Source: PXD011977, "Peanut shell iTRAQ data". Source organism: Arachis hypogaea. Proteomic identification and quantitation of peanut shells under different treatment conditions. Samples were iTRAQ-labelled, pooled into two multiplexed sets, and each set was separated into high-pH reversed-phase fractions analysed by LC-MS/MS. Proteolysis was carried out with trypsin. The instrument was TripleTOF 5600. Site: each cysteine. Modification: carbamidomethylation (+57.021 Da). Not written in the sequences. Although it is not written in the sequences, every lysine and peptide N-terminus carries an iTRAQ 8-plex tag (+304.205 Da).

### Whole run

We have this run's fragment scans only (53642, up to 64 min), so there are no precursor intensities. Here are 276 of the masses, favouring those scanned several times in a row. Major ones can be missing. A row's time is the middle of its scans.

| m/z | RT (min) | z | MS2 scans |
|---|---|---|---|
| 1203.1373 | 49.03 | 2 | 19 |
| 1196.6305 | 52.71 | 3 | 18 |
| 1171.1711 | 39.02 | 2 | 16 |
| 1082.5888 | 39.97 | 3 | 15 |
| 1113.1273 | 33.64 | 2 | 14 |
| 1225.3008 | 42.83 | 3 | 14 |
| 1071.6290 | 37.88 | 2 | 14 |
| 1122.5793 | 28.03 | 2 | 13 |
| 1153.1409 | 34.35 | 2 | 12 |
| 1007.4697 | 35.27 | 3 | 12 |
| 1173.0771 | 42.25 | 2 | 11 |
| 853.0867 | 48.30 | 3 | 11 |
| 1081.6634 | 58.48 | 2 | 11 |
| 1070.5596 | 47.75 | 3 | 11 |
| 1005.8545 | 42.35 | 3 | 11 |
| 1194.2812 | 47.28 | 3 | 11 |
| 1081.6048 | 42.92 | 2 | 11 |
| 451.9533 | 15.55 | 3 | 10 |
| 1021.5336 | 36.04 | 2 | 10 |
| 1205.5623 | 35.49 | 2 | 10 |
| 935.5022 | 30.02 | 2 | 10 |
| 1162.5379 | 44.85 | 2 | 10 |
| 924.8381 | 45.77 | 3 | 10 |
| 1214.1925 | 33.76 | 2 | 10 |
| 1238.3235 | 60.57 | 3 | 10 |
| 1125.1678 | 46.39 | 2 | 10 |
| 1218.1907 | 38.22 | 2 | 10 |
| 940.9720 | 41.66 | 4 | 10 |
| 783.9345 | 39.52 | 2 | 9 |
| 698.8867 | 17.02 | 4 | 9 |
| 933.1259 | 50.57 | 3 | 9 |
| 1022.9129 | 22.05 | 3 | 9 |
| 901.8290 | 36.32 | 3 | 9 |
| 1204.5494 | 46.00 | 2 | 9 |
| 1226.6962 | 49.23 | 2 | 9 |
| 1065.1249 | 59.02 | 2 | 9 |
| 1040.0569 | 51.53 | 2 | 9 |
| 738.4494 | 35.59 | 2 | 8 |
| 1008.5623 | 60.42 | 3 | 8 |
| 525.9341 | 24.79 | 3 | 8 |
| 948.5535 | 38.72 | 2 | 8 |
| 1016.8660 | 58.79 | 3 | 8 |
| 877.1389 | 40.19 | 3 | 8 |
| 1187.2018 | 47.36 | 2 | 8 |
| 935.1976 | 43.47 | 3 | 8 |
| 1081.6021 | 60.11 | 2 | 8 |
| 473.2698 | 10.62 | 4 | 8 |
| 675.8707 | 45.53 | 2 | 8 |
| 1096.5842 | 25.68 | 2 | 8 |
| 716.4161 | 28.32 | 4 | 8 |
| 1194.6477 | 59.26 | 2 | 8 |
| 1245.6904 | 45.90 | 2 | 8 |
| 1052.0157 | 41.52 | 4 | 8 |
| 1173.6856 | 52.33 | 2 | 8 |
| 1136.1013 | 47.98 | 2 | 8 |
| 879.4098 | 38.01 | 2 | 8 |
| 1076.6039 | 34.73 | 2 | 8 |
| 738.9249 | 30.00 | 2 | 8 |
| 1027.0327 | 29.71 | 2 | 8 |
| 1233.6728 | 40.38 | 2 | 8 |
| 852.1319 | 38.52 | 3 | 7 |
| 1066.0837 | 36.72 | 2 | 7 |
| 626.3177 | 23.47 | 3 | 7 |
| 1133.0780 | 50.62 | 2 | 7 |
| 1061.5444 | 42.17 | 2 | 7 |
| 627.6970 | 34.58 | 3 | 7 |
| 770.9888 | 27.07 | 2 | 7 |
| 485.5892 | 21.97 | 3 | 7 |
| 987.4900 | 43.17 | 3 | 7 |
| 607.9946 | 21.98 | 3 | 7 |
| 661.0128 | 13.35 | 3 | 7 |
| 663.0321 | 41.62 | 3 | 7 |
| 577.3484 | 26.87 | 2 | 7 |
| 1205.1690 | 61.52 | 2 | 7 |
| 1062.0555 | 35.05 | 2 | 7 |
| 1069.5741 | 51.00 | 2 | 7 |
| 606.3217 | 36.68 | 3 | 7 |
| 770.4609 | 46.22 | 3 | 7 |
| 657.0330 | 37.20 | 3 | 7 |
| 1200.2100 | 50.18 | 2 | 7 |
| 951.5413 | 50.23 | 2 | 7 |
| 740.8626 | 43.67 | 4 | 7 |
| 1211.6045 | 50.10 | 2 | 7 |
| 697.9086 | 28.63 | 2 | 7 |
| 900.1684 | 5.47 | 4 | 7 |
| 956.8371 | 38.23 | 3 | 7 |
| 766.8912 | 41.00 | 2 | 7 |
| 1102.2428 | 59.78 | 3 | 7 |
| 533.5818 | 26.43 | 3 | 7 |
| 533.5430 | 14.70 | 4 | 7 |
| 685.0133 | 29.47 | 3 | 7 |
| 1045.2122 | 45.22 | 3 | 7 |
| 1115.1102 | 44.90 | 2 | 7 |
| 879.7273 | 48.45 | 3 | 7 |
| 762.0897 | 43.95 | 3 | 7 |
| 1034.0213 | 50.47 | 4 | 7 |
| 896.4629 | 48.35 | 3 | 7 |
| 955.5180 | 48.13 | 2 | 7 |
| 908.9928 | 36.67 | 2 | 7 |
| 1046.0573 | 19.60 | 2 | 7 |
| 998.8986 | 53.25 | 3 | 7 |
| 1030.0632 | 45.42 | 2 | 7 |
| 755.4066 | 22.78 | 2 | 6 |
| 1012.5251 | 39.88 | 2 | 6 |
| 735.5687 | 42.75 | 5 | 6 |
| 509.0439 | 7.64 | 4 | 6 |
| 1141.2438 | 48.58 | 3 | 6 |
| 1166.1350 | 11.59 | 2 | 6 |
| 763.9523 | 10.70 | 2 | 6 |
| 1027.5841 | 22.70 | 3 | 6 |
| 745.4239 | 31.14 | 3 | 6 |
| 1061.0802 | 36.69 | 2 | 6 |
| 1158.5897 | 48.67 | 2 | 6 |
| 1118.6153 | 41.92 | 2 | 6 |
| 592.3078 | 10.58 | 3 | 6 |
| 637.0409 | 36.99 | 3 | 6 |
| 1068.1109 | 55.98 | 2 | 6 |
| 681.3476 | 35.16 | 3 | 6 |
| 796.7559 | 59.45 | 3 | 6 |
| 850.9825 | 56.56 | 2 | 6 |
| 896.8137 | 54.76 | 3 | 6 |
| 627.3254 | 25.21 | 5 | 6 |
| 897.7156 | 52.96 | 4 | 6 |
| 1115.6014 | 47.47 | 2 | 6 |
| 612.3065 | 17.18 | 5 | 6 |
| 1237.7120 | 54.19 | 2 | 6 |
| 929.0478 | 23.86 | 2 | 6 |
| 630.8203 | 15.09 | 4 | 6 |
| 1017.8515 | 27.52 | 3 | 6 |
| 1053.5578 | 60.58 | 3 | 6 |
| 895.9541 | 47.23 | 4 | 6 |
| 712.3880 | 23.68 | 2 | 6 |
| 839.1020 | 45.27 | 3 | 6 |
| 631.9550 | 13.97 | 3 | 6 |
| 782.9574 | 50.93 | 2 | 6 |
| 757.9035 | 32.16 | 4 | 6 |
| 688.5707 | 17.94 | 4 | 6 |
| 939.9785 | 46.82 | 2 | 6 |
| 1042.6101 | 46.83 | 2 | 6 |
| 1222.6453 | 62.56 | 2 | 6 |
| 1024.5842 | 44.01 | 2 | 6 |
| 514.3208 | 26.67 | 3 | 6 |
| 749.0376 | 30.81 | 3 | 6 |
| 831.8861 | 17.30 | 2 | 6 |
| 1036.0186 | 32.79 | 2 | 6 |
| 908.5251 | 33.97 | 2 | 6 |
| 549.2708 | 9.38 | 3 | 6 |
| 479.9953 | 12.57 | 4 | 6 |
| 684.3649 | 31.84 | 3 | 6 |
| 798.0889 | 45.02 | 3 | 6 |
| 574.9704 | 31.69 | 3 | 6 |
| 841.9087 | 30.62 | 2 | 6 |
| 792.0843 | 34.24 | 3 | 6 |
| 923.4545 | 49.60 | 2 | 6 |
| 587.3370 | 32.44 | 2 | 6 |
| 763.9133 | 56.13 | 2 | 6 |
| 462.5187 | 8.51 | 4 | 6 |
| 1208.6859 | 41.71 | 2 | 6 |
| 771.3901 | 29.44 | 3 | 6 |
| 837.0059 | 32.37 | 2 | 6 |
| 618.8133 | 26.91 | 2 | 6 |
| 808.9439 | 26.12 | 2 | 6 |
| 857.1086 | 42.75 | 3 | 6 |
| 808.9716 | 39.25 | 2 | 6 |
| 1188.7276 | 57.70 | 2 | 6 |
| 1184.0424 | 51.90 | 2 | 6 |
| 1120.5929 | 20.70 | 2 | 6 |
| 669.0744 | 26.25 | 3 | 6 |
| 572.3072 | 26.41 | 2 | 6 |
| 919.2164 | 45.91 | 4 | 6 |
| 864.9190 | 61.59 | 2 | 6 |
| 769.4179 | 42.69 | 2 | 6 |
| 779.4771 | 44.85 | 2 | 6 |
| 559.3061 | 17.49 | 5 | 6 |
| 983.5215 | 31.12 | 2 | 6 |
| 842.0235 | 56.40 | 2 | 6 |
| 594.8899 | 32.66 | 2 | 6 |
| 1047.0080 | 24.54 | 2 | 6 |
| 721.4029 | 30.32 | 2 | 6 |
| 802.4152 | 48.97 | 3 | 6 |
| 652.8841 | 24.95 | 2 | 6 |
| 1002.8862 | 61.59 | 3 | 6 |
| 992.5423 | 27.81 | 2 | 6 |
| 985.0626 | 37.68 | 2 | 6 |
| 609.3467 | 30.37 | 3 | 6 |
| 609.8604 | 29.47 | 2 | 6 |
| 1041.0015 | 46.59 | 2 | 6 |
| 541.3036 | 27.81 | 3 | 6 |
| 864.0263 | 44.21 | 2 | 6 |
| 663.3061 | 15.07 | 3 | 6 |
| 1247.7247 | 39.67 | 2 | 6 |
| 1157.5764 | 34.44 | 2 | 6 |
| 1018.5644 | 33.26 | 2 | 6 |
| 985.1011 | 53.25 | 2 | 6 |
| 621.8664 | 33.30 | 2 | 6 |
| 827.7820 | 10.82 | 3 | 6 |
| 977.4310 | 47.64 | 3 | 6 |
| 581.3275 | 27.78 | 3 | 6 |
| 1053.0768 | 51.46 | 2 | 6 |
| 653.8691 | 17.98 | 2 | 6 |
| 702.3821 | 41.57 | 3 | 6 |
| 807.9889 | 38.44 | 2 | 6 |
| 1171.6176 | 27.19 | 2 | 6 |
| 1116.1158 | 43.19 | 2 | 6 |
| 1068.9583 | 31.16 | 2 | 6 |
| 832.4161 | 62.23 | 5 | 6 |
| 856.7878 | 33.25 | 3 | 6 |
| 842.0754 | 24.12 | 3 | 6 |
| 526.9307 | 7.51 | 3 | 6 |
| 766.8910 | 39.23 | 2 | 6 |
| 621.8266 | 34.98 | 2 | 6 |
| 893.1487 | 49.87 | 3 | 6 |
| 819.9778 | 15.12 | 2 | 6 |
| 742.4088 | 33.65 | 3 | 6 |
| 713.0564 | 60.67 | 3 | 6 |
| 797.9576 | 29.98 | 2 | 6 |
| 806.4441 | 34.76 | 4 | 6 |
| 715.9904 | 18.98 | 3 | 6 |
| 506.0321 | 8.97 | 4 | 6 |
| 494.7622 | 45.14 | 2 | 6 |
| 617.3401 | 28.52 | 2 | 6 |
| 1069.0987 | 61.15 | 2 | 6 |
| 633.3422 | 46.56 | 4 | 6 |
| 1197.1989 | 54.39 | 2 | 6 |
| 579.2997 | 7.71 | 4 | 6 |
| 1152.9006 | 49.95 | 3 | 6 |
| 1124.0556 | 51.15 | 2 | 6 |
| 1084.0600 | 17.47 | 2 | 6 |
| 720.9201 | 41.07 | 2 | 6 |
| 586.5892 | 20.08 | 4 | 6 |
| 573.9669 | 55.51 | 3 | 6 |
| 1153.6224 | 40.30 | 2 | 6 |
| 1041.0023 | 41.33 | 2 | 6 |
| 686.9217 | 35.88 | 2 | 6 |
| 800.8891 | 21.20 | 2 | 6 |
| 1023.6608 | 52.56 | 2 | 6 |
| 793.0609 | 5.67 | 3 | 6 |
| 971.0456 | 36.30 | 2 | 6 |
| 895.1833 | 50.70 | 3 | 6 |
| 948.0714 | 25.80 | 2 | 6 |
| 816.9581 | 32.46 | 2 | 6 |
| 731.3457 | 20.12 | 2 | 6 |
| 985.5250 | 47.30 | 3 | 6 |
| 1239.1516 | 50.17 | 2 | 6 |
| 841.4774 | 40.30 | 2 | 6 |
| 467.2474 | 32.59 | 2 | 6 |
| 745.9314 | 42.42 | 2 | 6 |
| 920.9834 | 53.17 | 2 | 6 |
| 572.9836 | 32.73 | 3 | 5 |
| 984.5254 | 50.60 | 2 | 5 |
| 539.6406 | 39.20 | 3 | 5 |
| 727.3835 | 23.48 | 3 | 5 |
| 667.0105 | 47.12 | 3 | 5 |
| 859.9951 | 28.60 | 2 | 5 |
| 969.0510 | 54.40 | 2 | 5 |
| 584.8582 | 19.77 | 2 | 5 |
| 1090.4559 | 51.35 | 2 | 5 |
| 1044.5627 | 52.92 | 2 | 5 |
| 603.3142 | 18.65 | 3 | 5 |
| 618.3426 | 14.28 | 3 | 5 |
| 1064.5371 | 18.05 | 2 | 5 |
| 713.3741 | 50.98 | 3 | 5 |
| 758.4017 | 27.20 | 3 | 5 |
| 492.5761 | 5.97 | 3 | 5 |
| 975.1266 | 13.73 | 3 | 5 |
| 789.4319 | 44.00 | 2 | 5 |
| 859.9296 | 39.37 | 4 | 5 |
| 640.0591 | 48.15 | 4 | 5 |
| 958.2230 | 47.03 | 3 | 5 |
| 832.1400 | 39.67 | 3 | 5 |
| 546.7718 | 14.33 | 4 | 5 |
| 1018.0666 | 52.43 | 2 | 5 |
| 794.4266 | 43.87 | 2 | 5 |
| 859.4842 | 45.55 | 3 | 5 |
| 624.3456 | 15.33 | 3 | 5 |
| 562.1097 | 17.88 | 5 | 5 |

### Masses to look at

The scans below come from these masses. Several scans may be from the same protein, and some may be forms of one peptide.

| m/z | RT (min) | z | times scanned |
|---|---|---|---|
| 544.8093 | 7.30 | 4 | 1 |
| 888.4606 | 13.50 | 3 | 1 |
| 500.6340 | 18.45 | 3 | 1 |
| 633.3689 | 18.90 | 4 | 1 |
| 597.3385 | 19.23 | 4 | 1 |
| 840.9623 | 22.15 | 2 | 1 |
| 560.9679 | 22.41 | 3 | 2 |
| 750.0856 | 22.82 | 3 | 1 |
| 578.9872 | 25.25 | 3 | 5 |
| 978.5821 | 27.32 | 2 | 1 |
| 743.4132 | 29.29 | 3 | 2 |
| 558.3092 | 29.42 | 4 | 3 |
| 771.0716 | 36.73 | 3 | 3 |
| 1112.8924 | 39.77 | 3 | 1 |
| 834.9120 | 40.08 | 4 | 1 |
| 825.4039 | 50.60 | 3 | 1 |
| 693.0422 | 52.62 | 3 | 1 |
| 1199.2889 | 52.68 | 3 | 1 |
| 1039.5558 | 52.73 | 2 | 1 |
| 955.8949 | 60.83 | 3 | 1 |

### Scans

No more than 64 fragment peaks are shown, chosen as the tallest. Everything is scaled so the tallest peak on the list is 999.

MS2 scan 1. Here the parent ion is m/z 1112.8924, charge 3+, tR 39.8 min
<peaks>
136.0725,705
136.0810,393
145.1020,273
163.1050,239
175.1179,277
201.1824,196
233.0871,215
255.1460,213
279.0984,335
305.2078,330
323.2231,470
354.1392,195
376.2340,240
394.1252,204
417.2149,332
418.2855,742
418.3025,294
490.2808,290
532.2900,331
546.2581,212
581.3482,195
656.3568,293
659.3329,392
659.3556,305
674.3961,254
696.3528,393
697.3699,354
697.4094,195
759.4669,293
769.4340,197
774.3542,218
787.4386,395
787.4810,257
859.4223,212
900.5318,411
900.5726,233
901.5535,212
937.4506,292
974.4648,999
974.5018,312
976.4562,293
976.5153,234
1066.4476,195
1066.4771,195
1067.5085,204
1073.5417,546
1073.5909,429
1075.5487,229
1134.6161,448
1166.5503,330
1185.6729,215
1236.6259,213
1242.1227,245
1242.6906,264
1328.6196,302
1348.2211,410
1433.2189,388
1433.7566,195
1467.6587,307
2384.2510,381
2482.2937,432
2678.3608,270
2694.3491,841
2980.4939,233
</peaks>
Fragment annotation: {"y1": 175.12, "y3": 417.21, "y4": 546.26, "y5": 659.36, "y7": 937.45, "y8": 1066.48, "y10": 1328.62, "b7": 900.53, "b5-H2O": 656.36}
Likeliest peptide: AGGPSIILGNYQQQNYYVEYDLENQR
Match confidence: good, 90%
Protein: Peptidase A1 domain-containing protein (Ahy_B06g083475, A0A444YPT7)

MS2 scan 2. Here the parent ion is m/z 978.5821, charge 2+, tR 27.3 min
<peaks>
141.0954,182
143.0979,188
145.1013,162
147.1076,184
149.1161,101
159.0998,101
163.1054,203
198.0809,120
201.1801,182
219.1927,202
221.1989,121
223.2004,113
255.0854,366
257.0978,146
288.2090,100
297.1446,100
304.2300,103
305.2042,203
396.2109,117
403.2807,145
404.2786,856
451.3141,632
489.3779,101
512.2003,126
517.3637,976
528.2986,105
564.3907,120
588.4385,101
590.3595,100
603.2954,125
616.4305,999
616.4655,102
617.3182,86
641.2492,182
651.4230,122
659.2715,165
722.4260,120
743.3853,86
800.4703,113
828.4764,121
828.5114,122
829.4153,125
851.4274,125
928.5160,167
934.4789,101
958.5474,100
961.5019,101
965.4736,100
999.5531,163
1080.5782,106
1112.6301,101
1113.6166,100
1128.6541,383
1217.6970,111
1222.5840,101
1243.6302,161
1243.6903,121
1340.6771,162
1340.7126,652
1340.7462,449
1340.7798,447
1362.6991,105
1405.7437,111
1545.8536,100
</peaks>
Fragment annotation: {"y1": 451.31, "y3": 651.42, "y8": 1128.65, "y9": 1243.69, "y10": 1340.75, "b1": 404.28, "b2": 517.36, "b3": 616.43, "b5": 828.51, "a2": 489.38, "a3": 588.44}
Likeliest peptide: VIVPN[Deamidated]AYGVSSLK
Match confidence: firm, 99%
Protein: glutamine--tRNA ligase (Ahy_B09g099860, A0A444XUY1)

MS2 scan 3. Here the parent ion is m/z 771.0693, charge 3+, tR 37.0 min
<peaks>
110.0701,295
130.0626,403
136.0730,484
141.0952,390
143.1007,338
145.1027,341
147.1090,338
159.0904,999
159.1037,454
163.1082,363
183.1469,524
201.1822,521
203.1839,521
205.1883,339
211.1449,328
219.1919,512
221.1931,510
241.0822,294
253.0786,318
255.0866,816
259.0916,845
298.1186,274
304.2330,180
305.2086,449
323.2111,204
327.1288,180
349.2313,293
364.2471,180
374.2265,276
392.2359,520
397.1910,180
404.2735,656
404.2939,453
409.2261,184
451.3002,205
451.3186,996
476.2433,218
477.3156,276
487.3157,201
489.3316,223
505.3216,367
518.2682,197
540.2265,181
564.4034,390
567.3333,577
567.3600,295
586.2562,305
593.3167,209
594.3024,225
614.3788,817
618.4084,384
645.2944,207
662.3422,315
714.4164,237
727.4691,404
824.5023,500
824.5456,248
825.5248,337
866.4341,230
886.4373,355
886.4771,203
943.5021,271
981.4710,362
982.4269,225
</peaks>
Fragment annotation: {"y1": 451.32, "y2": 614.38, "y3": 727.47, "y4": 824.50, "b1": 404.27, "b2": 567.33, "b3": 714.42, "b5": 886.48, "immonium Y": 136.07, "immonium W": 159.09}
Likeliest peptide: VYFGN[Deamidated]GWQETPLYK
Match confidence: fair, 75%
Close rivals: VYFGNGWQETPLYK selected as M+1, speculative, 10%; something else, speculative, 15%
Either deamidation, or the instrument picked a heavier isotope.
Protein: 5-oxoprolinase (Ahy_B02g059095, A0A445AG48)

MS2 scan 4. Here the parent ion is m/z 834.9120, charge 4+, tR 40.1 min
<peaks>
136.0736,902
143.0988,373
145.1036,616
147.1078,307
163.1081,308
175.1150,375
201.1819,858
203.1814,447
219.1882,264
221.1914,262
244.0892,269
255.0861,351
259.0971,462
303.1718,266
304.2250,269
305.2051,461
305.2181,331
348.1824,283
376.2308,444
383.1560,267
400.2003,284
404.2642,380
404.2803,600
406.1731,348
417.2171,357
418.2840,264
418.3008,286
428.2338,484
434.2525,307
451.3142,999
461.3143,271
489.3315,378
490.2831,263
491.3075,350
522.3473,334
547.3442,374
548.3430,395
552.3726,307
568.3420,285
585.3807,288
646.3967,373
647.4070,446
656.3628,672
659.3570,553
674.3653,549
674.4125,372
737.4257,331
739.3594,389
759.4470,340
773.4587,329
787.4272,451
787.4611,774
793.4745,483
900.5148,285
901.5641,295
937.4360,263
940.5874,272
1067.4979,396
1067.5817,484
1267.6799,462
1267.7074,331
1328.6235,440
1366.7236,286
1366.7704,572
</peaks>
The same neutral mass as scan 1, in a different charge state and at about the same time. Shared peaks include scan 1's y3, y5, y7 and y10.
Fragment annotation: {"y2": 303.17, "y3": 417.22, "y5": 659.36, "y7": 937.44, "y10": 1328.62, "b3": 490.28, "b5": 674.37, "b6": 787.46, "y3-NH3": 400.20, "b5-H2O": 656.36, "internal-NYQ": 406.17, "immonium Y": 136.07}
Likeliest peptide: AGGPSIILGNYQQQNYYVEYDLENQR
Match confidence: good, 90%
Protein: Peptidase A1 domain-containing protein (Ahy_B06g083475, A0A444YPT7)

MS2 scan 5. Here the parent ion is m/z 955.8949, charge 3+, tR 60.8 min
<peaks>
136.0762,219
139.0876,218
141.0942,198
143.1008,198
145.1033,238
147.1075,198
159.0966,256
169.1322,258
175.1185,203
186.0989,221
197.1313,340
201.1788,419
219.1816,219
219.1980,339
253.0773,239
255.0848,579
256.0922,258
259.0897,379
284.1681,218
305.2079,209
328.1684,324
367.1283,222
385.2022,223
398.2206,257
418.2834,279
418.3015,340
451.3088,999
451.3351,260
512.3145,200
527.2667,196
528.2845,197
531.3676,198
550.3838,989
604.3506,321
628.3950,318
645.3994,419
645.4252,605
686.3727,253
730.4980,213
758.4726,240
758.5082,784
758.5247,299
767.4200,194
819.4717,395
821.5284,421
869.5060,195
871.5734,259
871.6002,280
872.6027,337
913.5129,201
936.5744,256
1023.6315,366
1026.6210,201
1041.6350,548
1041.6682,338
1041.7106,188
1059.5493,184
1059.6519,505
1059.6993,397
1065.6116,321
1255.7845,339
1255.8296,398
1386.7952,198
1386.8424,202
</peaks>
Fragment annotation: {"y2": 550.38, "y5": 821.53, "y6": 936.57, "y7": 1065.61, "b1": 418.30, "b3": 645.43, "b4": 758.51, "b5": 871.60, "b7": 1059.65, "b9": 1255.78, "b10": 1386.84, "b3-NH3": 628.40, "b7-H2O": 1041.67, "internal-PVM": 328.17, "internal-PVMLS": 528.28}
Likeliest peptide: LLNILTSPVMLSTLEDGTIVK
Match confidence: firm, 99%
Protein: AB hydrolase-1 domain-containing protein (Ahy_B06g084624, A0A444YSE6)

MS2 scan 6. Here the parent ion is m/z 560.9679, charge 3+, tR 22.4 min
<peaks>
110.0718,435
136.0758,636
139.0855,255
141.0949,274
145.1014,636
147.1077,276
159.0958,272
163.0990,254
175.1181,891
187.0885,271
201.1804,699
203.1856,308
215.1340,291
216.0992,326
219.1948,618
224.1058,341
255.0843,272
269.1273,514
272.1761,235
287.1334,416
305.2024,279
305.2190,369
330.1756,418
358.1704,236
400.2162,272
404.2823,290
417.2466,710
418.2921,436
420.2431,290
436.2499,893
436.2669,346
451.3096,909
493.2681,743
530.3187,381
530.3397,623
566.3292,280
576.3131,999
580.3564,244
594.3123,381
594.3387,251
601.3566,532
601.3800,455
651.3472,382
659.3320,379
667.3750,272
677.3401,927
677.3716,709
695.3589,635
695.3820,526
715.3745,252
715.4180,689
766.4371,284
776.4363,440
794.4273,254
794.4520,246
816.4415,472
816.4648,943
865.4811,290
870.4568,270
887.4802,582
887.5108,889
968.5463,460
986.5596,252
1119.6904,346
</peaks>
Fragment annotation: {"y1": 175.12, "y3": 417.25, "y4": 530.34, "y5": 601.36, "y6": 715.42, "y7": 816.46, "y8": 887.48, "y9": 986.56, "b1": 436.25, "b2": 493.27, "b3": 594.31, "b4": 695.36, "b5": 794.43, "b6": 865.48, "y2-NH3": 287.13, "y3-NH3": 400.22, "y8-NH3": 870.46, "y9-H2O": 968.55, "b3-H2O": 576.31, "b4-H2O": 677.37, "b5-H2O": 776.44, "a3": 566.33, "a4": 667.38, "a5": 766.44, "internal-ATNA": 358.17}
Likeliest peptide: MGTTVATNALLER
Match confidence: firm, 99%
Protein: 5-oxoprolinase (Ahy_B02g059095, A0A445AG48)

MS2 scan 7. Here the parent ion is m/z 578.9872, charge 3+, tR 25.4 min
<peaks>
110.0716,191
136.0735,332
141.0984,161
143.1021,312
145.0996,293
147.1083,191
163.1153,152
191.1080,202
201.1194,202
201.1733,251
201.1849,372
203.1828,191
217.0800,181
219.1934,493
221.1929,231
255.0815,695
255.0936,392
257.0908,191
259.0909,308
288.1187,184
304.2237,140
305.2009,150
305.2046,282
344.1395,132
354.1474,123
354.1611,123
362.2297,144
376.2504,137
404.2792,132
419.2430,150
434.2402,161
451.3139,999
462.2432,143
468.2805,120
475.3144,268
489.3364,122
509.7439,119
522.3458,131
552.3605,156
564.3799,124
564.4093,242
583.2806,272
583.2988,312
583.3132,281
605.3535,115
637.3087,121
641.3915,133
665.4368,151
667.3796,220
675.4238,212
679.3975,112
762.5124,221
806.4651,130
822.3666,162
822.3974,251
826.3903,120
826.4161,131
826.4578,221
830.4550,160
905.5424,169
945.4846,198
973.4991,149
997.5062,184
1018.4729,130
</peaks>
Fragment annotation: {"y1": 451.31, "y2": 552.36, "y3": 667.38, "y4": 830.46, "b1": 362.23, "b2": 475.31, "b5": 806.47, "b6": 905.54, "b4-H2O": 641.39, "immonium Y": 136.07}
Likeliest peptide: GLPSFVYDTK
Match confidence: firm, 99%
Protein: Uncharacterized protein (Ahy_B06g084717, A0A444YSL1)

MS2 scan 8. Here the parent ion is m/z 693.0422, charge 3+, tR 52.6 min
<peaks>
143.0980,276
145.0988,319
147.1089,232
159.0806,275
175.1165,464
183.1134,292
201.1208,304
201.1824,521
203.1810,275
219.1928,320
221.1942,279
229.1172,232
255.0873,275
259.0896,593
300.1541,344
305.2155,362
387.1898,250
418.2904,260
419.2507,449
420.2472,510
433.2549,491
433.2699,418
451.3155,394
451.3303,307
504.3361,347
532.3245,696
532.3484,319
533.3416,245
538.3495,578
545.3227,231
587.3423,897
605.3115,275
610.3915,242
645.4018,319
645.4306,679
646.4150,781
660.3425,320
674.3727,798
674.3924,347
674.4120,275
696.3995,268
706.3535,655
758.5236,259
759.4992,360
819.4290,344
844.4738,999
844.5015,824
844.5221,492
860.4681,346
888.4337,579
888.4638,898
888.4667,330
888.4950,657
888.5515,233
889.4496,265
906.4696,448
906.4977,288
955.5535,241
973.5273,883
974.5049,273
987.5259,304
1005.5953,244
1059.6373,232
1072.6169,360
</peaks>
Fragment annotation: {"y1": 175.12, "y5": 587.34, "y6": 674.39, "y8": 844.50, "y9": 973.53, "y10": 1072.62, "b1": 433.27, "b3": 605.31, "b4": 706.35, "b5": 819.43, "b6": 906.47, "b6-H2O": 888.47, "b6-NH3": 889.45, "b7-H2O": 987.53, "internal-EGI": 300.15}
Likeliest peptide: QGDTLSVVEGISGELLR
Match confidence: firm, 99%
Protein: 5-oxoprolinase (Ahy_B02g059095, A0A445AG48)

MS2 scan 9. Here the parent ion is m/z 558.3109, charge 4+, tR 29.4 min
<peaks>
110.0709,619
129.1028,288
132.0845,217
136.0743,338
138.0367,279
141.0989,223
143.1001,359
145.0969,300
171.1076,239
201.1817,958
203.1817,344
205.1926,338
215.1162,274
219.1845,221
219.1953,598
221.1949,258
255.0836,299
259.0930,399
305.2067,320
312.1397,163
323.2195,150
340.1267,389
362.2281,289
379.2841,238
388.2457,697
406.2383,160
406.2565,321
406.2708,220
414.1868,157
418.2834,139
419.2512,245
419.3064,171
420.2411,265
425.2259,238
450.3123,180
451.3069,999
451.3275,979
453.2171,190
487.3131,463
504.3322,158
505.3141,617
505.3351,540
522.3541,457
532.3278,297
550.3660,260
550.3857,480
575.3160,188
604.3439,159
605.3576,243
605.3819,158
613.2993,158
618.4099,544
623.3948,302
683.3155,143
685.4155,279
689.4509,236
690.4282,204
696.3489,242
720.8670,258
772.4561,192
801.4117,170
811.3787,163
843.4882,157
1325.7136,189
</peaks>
Fragment annotation: {"y2": 522.35, "y3": 685.42, "y9": 1325.71, "y10++": 720.87, "y13+++": 575.32, "b1": 406.26, "b2": 505.34, "b3": 618.41, "b4": 689.45, "b2-H2O": 487.31, "immonium H": 110.07, "immonium Y": 136.07}
Likeliest peptide: TVIAVDGGLFEHYAK selected as M+2
Match confidence: firm, 99%
Protein: Phosphotransferase (Ahy_B05g074721, A0A444YZK1)

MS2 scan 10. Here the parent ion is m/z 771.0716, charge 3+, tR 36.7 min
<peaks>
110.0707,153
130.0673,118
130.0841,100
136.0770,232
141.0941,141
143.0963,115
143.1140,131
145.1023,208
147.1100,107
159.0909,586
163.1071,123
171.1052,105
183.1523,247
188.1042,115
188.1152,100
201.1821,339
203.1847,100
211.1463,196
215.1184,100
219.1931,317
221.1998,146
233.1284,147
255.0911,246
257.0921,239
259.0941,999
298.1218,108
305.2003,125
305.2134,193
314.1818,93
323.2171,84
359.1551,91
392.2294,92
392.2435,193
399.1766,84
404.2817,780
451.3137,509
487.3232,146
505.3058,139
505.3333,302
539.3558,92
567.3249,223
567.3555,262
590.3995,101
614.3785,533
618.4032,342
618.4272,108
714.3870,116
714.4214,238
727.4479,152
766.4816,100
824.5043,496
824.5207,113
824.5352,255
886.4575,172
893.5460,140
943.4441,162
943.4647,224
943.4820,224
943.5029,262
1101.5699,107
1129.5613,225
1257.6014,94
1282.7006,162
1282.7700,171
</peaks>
Fragment annotation: {"y1": 451.31, "y2": 614.38, "y4": 824.52, "b1": 404.28, "b2": 567.36, "b3": 714.42, "b5": 886.46, "b6": 943.48, "b7": 1129.56, "b8": 1257.60, "a2": 539.36, "a7": 1101.57, "internal-QET": 359.16, "immonium Y": 136.08, "immonium W": 159.09, "tag ion": 305.21}
Likeliest peptide: VYFGN[Deamidated]GWQETPLYK
Match confidence: firm, 98%
Protein: 5-oxoprolinase (Ahy_B02g059095, A0A445AG48)

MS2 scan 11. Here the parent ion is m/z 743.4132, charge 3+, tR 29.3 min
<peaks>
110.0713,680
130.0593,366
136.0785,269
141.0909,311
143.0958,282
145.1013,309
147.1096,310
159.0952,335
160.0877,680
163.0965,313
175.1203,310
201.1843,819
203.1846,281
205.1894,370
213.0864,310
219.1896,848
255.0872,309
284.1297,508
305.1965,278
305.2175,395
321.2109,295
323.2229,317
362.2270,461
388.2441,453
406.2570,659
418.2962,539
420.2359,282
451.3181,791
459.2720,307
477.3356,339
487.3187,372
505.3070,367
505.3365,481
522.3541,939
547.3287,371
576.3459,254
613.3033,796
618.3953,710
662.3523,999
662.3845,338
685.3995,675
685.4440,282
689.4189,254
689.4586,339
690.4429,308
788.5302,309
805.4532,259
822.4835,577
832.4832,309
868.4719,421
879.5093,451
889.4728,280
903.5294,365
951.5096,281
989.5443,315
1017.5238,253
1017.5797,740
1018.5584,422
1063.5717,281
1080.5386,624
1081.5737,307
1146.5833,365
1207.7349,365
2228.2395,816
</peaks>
Fragment annotation: {"y1": 451.32, "y2": 522.35, "y4": 822.48, "y5": 951.51, "b1": 406.26, "b2": 505.34, "b4": 689.46, "b5": 788.53, "b6": 903.53, "b8": 1017.58, "b14++": 889.47, "y4-NH3": 805.45, "y6-NH3": 1081.57, "b2-H2O": 487.32, "a2": 477.34, "precursor": 2228.24, "immonium H": 110.07, "immonium Y": 136.08}
Likeliest peptide: TVIAVDGGLFEHYAK
Match confidence: firm, 99%
Protein: Phosphotransferase (Ahy_B05g074721, A0A444YZK1)

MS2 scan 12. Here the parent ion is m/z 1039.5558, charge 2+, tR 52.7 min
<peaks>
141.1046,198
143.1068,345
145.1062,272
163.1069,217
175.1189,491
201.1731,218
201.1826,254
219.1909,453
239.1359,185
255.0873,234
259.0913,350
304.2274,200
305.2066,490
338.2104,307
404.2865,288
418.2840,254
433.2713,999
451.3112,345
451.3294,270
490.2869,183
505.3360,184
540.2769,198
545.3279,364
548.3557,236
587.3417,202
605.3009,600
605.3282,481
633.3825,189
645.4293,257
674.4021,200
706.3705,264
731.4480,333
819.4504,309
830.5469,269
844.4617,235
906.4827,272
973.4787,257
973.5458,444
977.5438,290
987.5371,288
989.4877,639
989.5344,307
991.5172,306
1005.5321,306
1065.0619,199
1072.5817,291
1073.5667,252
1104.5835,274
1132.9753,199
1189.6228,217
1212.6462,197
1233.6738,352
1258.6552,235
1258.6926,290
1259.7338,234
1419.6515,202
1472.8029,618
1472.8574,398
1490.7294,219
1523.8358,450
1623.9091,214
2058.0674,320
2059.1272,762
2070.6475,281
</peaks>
Fragment annotation: {"y1": 175.12, "y5": 587.34, "y9": 973.55, "y10": 1072.58, "y12": 1258.69, "y14": 1472.86, "b1": 433.27, "b2": 490.29, "b3": 605.33, "b4": 706.37, "b5": 819.45, "b6": 906.48, "b7": 1005.53, "b9": 1233.67, "b7-H2O": 987.54, "b12-H2O": 1472.80}
Likeliest peptide: QGDTLSVVEGISGELLR selected as M+1
Match confidence: firm, 99%
Protein: 5-oxoprolinase (Ahy_B02g059095, A0A445AG48)

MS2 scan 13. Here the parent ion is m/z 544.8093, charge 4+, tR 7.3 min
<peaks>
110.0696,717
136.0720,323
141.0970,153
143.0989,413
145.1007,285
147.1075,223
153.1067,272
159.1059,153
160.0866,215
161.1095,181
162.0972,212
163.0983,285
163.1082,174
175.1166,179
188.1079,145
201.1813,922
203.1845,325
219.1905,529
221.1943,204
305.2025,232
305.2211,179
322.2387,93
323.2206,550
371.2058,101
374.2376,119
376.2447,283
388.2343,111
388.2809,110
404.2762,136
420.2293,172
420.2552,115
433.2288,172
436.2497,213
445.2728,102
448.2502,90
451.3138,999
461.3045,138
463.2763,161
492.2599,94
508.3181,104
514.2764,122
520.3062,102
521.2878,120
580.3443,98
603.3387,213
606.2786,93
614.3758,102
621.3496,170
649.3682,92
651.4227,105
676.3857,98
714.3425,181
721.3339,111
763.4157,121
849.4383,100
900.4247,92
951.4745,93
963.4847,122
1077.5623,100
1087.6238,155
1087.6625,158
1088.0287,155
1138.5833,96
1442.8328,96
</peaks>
Fragment annotation: {"y1": 451.31, "y3": 651.42, "y7": 1442.83, "b1": 376.24, "b2": 463.28, "b3": 520.31, "b4": 621.35, "b9++": 763.42, "b2-H2O": 445.27, "b4-H2O": 603.34}
Likeliest peptide: ASGTLDDKETVK
Match confidence: good, 85%
Close rivals: something else, speculative, 15%
Protein: Peptidase metallopeptidase domain-containing protein (Ahy_B05g078140, A0A444Z6F1)

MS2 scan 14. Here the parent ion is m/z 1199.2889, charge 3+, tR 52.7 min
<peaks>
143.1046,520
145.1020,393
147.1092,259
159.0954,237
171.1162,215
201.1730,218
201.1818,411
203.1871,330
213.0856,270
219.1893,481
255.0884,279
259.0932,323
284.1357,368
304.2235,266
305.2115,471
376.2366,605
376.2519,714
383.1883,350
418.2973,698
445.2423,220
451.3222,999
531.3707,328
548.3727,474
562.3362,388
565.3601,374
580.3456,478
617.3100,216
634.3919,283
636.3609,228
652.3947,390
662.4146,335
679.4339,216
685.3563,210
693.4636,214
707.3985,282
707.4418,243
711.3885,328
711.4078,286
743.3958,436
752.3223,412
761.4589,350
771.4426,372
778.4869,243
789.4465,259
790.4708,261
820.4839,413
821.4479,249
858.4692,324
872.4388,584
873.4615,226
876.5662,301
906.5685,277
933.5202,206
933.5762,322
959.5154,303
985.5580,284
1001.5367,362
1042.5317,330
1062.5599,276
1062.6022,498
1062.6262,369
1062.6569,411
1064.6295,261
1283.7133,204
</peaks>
Fragment annotation: {"y1": 451.32, "y3": 711.41, "y4": 858.47, "y5": 959.52, "b1": 376.25, "b3": 636.36, "b4": 707.40, "b5": 820.48, "b6": 933.58, "b7": 1062.60, "tag ion": 305.21}
Likeliest peptide: APYALLEPGLDGNGGTIVDSGSTFTFMEK
Match confidence: good, 90%
Protein: Peptidase A1 domain-containing protein (Ahy_B06g083475, A0A444YPT7)

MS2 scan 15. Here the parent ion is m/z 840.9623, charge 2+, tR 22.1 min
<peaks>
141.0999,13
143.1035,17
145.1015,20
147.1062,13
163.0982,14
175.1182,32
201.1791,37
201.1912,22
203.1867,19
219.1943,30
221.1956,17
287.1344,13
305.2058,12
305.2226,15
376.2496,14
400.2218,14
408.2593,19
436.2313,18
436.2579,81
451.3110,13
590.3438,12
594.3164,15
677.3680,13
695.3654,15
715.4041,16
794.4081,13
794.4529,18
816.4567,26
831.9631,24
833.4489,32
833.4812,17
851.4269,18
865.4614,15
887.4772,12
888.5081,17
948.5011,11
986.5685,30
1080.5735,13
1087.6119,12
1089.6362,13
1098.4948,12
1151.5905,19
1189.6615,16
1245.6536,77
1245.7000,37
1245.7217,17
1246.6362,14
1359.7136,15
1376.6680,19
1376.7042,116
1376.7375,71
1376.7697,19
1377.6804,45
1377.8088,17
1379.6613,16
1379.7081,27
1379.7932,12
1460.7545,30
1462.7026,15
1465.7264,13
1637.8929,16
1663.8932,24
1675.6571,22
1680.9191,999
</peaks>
Same neutral mass as scan 6, at another charge and at about the same time. Recurring here: that scan's b3, b4, b6, y1, y6, y7, y8 and y9.
Fragment annotation: {"y1": 175.12, "y6": 715.40, "y7": 816.46, "y8": 887.48, "y9": 986.57, "y10": 1087.61, "y12": 1245.70, "b1": 436.26, "b3": 594.32, "b4": 695.37, "b5": 794.45, "b6": 865.46, "b8": 1080.57, "b9": 1151.59, "y2-NH3": 287.13, "y3-NH3": 400.22, "b4-H2O": 677.37, "b7-H2O": 948.50, "a1": 408.26, "precursor-H2O++": 831.96, "precursor": 1680.92}
Likeliest peptide: MGTTVATNALLER
Match confidence: firm, 99%
Protein: 5-oxoprolinase (Ahy_B02g059095, A0A445AG48)

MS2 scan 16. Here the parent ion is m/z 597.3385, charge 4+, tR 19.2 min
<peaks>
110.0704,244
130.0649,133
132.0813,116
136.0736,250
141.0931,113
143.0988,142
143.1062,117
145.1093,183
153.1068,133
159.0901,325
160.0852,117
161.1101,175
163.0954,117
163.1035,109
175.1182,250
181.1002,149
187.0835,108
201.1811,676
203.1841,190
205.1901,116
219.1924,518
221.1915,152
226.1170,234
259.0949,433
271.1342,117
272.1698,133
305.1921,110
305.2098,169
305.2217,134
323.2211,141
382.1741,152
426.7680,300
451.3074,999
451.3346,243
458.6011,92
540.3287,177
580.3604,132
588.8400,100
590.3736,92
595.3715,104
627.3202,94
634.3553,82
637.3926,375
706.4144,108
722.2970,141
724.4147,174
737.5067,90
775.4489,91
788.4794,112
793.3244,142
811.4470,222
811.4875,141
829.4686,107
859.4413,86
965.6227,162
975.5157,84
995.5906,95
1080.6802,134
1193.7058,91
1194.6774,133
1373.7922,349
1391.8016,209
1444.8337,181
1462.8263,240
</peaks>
Fragment annotation: {"y1": 451.31, "y2": 637.39, "y3": 724.41, "y4": 811.45, "y6": 995.59, "b1": 737.51, "b2++": 426.77, "b3": 965.62, "b4++": 540.33, "b5": 1193.71, "b7": 1391.80, "b8": 1462.83, "b9++": 788.48, "y3-H2O": 706.41, "b5-NH3++": 588.84, "b7-H2O": 1373.79, "b8-H2O": 1444.83, "immonium W": 159.09, "tag ion": 305.21}
Likeliest peptide: KDLNNPTALSSWK
Match confidence: firm, 99%
Protein: Leucine-rich repeat-containing N-terminal plant-type domain-containing protein (Ahy_B03g062141, A0A444ZT34)

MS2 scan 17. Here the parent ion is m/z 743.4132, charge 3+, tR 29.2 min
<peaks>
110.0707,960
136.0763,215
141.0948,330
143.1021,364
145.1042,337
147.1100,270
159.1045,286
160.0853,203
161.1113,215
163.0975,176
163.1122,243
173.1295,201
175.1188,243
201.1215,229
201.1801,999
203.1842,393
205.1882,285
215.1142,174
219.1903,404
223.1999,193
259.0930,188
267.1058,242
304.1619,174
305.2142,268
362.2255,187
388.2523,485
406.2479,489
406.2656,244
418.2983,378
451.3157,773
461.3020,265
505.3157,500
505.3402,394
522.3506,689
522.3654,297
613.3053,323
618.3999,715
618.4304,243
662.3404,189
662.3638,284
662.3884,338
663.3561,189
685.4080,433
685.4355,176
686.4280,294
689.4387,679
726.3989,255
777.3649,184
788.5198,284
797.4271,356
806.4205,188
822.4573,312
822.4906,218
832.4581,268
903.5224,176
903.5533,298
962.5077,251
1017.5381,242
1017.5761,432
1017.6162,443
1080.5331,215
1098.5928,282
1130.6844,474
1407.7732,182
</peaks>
The same precursor as scan 11 and at about the same time. Shared peaks include scan 11's b1, b5, b8, y1, y2 and y4.
Fragment annotation: {"y1": 451.32, "y2": 522.35, "y3": 685.41, "y4": 822.49, "y6": 1098.59, "y9++": 663.36, "b1": 406.27, "b4": 689.44, "b5": 788.52, "b6": 903.55, "b8": 1017.58, "b9": 1130.68, "y12-NH3++": 797.43, "immonium H": 110.07, "immonium Y": 136.08, "tag ion": 305.21}
Likeliest peptide: TVIAVDGGLFEHYAK
Match confidence: firm, 99%
Protein: Phosphotransferase (Ahy_B05g074721, A0A444YZK1)

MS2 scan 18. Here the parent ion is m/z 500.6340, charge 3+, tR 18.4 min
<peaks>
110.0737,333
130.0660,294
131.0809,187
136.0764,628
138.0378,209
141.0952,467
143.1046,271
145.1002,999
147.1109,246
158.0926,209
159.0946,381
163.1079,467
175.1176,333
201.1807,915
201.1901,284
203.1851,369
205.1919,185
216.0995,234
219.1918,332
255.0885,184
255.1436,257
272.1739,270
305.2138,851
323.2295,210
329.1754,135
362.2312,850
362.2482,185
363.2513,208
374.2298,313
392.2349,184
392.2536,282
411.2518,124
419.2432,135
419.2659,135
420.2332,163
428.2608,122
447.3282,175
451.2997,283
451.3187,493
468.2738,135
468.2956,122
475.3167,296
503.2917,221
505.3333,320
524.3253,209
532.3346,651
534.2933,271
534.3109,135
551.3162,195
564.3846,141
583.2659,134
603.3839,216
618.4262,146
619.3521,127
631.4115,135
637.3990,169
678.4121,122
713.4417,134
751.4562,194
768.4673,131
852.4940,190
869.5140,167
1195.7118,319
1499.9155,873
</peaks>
Fragment annotation: {"y1": 175.12, "y2": 272.17, "y6": 768.47, "y7": 869.51, "b1": 362.23, "b2": 475.32, "b3": 532.33, "b4": 631.41, "y1-NH3": 158.09, "y2-NH3": 255.14, "y3-NH3": 411.25, "y4-NH3": 524.33, "y5-NH3": 637.40, "y6-NH3": 751.46, "y7-NH3": 852.49, "a2": 447.33, "precursor": 1499.92, "tag ion": 305.21}
Likeliest peptide: GIGVTNILRPR
Match confidence: firm, 99%
Protein: 5-oxoprolinase (Ahy_B02g059095, A0A445AG48)

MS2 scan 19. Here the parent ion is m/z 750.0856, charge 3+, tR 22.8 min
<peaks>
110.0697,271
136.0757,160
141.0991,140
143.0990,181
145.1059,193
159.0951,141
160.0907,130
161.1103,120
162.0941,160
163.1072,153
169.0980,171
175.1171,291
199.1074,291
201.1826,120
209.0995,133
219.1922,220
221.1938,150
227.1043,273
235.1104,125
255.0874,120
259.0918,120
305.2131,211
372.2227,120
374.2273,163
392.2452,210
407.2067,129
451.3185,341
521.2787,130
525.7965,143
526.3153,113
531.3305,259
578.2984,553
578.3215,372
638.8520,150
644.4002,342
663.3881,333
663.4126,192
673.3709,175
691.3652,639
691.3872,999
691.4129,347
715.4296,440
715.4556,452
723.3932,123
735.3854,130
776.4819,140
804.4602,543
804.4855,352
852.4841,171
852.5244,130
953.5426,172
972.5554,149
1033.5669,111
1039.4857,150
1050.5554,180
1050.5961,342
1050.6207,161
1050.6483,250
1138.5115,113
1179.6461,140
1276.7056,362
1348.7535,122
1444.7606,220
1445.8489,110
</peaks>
Fragment annotation: {"y1": 175.12, "y5": 531.33, "y6": 644.40, "y7": 715.46, "y8": 852.48, "y9": 953.54, "y10": 1050.60, "y10++": 525.80, "y11": 1179.65, "y12": 1276.71, "y12++": 638.85, "y14": 1444.76, "b1": 392.25, "b2": 521.28, "b3": 578.30, "b4": 691.39, "b5": 804.49, "b7": 972.56, "y3-NH3": 372.22, "y10-NH3": 1033.57, "b4-H2O": 673.37, "a4": 663.39, "immonium H": 110.07}
Likeliest peptide: SEGLIPAPEPTHAIAATIR
Match confidence: firm, 99%
Protein: tryptophan synthase (Ahy_B10g105933, A0A444X989)

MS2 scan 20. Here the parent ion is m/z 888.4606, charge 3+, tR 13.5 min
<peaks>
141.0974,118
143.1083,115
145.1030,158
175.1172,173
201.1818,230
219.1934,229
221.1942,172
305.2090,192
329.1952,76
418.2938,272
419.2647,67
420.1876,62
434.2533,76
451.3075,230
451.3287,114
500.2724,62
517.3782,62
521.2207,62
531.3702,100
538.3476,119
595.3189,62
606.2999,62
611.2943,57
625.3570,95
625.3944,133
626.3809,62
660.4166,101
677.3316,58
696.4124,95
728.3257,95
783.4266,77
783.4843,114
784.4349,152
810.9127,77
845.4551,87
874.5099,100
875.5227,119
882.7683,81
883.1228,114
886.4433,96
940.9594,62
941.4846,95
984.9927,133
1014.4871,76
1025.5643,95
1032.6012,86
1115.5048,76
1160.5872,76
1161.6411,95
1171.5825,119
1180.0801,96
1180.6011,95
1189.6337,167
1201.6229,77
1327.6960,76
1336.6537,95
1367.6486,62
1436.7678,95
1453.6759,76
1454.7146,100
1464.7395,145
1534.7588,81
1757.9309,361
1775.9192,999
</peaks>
Fragment annotation: {"y2": 538.35, "y3": 625.39, "y4": 696.41, "y7": 1025.56, "y10": 1327.70, "b1": 418.29, "b7": 1189.63, "b7++": 595.32, "b9": 1464.74, "b13++": 940.96, "b10-NH3": 1534.76, "b11-H2O++": 810.91, "a7": 1161.64, "a9": 1436.77, "tag ion": 305.21}
Likeliest peptide: LVEREEEFQSSNQSASSK
Match confidence: firm, 99%
Protein: Protein RETICULATA-RELATED 3 (Ahy_B04g071573, A0A444ZL37)

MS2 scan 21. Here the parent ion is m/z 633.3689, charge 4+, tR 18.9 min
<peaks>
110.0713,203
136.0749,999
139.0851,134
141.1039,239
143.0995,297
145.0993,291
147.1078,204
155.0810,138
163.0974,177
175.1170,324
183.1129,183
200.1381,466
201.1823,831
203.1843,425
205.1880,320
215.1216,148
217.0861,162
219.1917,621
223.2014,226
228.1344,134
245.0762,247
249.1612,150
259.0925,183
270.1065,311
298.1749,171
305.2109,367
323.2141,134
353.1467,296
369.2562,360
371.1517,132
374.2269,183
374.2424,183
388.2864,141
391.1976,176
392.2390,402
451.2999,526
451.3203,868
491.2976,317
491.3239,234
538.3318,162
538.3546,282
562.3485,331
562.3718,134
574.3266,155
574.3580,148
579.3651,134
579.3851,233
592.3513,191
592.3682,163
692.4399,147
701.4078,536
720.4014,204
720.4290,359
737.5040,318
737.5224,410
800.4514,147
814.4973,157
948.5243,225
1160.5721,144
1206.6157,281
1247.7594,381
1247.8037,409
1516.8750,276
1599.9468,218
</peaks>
Fragment annotation: {"y1": 451.32, "y2": 538.35, "y3": 701.41, "y4": 814.50, "y6++": 692.44, "b1": 392.24, "b4++": 574.33, "immonium H": 110.07, "immonium Y": 136.07}
Likeliest peptide: SCYKKHIYSK
Match confidence: firm, 99%
Protein: Transposase MuDR plant domain-containing protein (Ahy_B02g058137, A0A445ADX6)

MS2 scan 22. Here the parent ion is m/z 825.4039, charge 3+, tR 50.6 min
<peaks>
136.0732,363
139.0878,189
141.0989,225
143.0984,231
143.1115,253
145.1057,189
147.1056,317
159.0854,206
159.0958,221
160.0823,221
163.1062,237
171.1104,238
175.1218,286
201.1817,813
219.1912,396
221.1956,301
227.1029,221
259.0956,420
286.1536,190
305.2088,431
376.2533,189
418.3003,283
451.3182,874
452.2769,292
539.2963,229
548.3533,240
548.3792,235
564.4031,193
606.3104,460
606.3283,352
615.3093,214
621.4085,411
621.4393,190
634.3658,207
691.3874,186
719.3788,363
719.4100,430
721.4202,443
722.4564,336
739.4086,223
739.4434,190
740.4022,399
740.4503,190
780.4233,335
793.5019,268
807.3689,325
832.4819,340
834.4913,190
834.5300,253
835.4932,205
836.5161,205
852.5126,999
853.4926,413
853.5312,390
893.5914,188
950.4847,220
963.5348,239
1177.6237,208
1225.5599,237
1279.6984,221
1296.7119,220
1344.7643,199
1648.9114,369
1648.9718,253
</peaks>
Fragment annotation: {"y1": 175.12, "y7": 807.37, "y11": 1225.56, "b2": 606.31, "b3": 719.41, "b4": 832.48, "b5": 963.53, "b7": 1177.62, "immonium Y": 136.07, "immonium W": 159.10}
Likeliest peptide: WDLIMVDAPTGYYDEAPGR selected as M+1
Match confidence: fair, 80%
Close rivals: something else, speculative, 20%
Protein: Uncharacterized protein (Ahy_B06g084717, A0A444YSL1), if the peptide is right

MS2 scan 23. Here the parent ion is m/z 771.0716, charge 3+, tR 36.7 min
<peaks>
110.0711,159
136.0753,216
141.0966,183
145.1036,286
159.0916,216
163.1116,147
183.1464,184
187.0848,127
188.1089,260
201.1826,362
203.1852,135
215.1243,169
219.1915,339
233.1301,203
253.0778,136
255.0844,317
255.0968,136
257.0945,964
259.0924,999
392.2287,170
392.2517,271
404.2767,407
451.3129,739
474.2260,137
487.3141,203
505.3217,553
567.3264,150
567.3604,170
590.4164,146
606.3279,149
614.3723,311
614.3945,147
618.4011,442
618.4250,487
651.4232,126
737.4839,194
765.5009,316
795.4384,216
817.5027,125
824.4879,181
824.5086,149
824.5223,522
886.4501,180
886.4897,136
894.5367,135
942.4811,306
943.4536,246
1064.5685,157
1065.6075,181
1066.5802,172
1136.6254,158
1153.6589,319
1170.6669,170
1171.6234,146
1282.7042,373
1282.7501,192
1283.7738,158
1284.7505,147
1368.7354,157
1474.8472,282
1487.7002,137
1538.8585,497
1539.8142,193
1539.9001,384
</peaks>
Same precursor as scan 10 and at about the same time. Shared peaks include that scan's b1, b5, y1, y2 and y4.
Fragment annotation: {"y1": 451.31, "y2": 614.37, "y4": 824.52, "y8": 1368.74, "b1": 404.28, "b5": 886.45, "b10": 1487.70, "immonium Y": 136.08, "immonium W": 159.09}
Likeliest peptide: VYFGN[Deamidated]GWQETPLYK
Match confidence: tentative, 50%
Close rivals: something else, tentative, 50%
Protein: 5-oxoprolinase (Ahy_B02g059095, A0A445AG48), if the peptide is right

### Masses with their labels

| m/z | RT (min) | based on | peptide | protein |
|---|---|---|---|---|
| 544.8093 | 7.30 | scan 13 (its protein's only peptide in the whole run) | ASGTLDDKETVK | Peptidase metallopeptidase domain-containing protein (A0A444Z6F1) (rests on one peptide) |
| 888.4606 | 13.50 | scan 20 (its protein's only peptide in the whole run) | LVEREEEFQSSNQSASSK | Protein RETICULATA-RELATED 3 (A0A444ZL37) (rests on one peptide) |
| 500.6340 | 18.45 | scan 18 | GIGVTNILRPR | 5-oxoprolinase (A0A445AG48) |
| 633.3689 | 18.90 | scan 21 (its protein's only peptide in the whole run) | SCYKKHIYSK | Transposase MuDR plant domain-containing protein (A0A445ADX6) (rests on one peptide) |
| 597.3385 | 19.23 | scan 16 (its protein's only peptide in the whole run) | KDLNNPTALSSWK | Leucine-rich repeat-containing N-terminal plant-type domain-containing protein (A0A444ZT34) (rests on one peptide) |
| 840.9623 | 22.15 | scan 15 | MGTTVATNALLER | 5-oxoprolinase (A0A445AG48) |
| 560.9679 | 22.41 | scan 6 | MGTTVATNALLER | 5-oxoprolinase (A0A445AG48) |
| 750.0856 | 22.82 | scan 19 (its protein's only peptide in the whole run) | SEGLIPAPEPTHAIAATIR | tryptophan synthase (A0A444X989) (rests on one peptide) |
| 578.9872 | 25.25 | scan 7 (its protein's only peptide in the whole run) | GLPSFVYDTK | Uncharacterized protein (A0A444YSL1) (rests on one peptide) |
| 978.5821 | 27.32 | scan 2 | VIVPN[Deamidated]AYGVSSLK | glutamine--tRNA ligase (A0A444XUY1) |
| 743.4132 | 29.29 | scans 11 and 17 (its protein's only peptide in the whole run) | TVIAVDGGLFEHYAK | Phosphotransferase (A0A444YZK1) (rests on one peptide) |
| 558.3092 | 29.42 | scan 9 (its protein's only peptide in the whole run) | TVIAVDGGLFEHYAK selected as M+2 | Phosphotransferase (A0A444YZK1) (rests on one peptide) |
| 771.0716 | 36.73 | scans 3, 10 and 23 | VYFGN[Deamidated]GWQETPLYK | 5-oxoprolinase (A0A445AG48) |
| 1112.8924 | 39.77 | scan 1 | AGGPSIILGNYQQQNYYVEYDLENQR | Peptidase A1 domain-containing protein (A0A444YPT7) |
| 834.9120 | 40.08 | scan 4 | AGGPSIILGNYQQQNYYVEYDLENQR | Peptidase A1 domain-containing protein (A0A444YPT7) |
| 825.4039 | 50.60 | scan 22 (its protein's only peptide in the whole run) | WDLIMVDAPTGYYDEAPGR selected as M+1 (uncertain) | Uncharacterized protein (A0A444YSL1), if the peptide is right (rests on one peptide) |
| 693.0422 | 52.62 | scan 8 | QGDTLSVVEGISGELLR | 5-oxoprolinase (A0A445AG48) |
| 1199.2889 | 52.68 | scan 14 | APYALLEPGLDGNGGTIVDSGSTFTFMEK | Peptidase A1 domain-containing protein (A0A444YPT7) |
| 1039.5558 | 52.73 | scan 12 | QGDTLSVVEGISGELLR selected as M+1 | 5-oxoprolinase (A0A445AG48) |
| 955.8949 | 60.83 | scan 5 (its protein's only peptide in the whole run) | LLNILTSPVMLSTLEDGTIVK | AB hydrolase-1 domain-containing protein (A0A444YSE6) (rests on one peptide) |

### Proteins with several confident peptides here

- Scans 1, 4 and 14: 2 peptides of Peptidase A1 domain-containing protein (Ahy_B06g083475, A0A444YPT7). These scans cover residues 318-346 and 435-460 of its 472 residues.
- Scans 3, 6, 8, 10, 12, 15 and 18: 4 peptides of 5-oxoprolinase (Ahy_B02g059095, A0A445AG48). These scans cover residues 90-102, 164-180, 652-662 and 678-691 of its 1275 residues. Scan 23 may belong here too.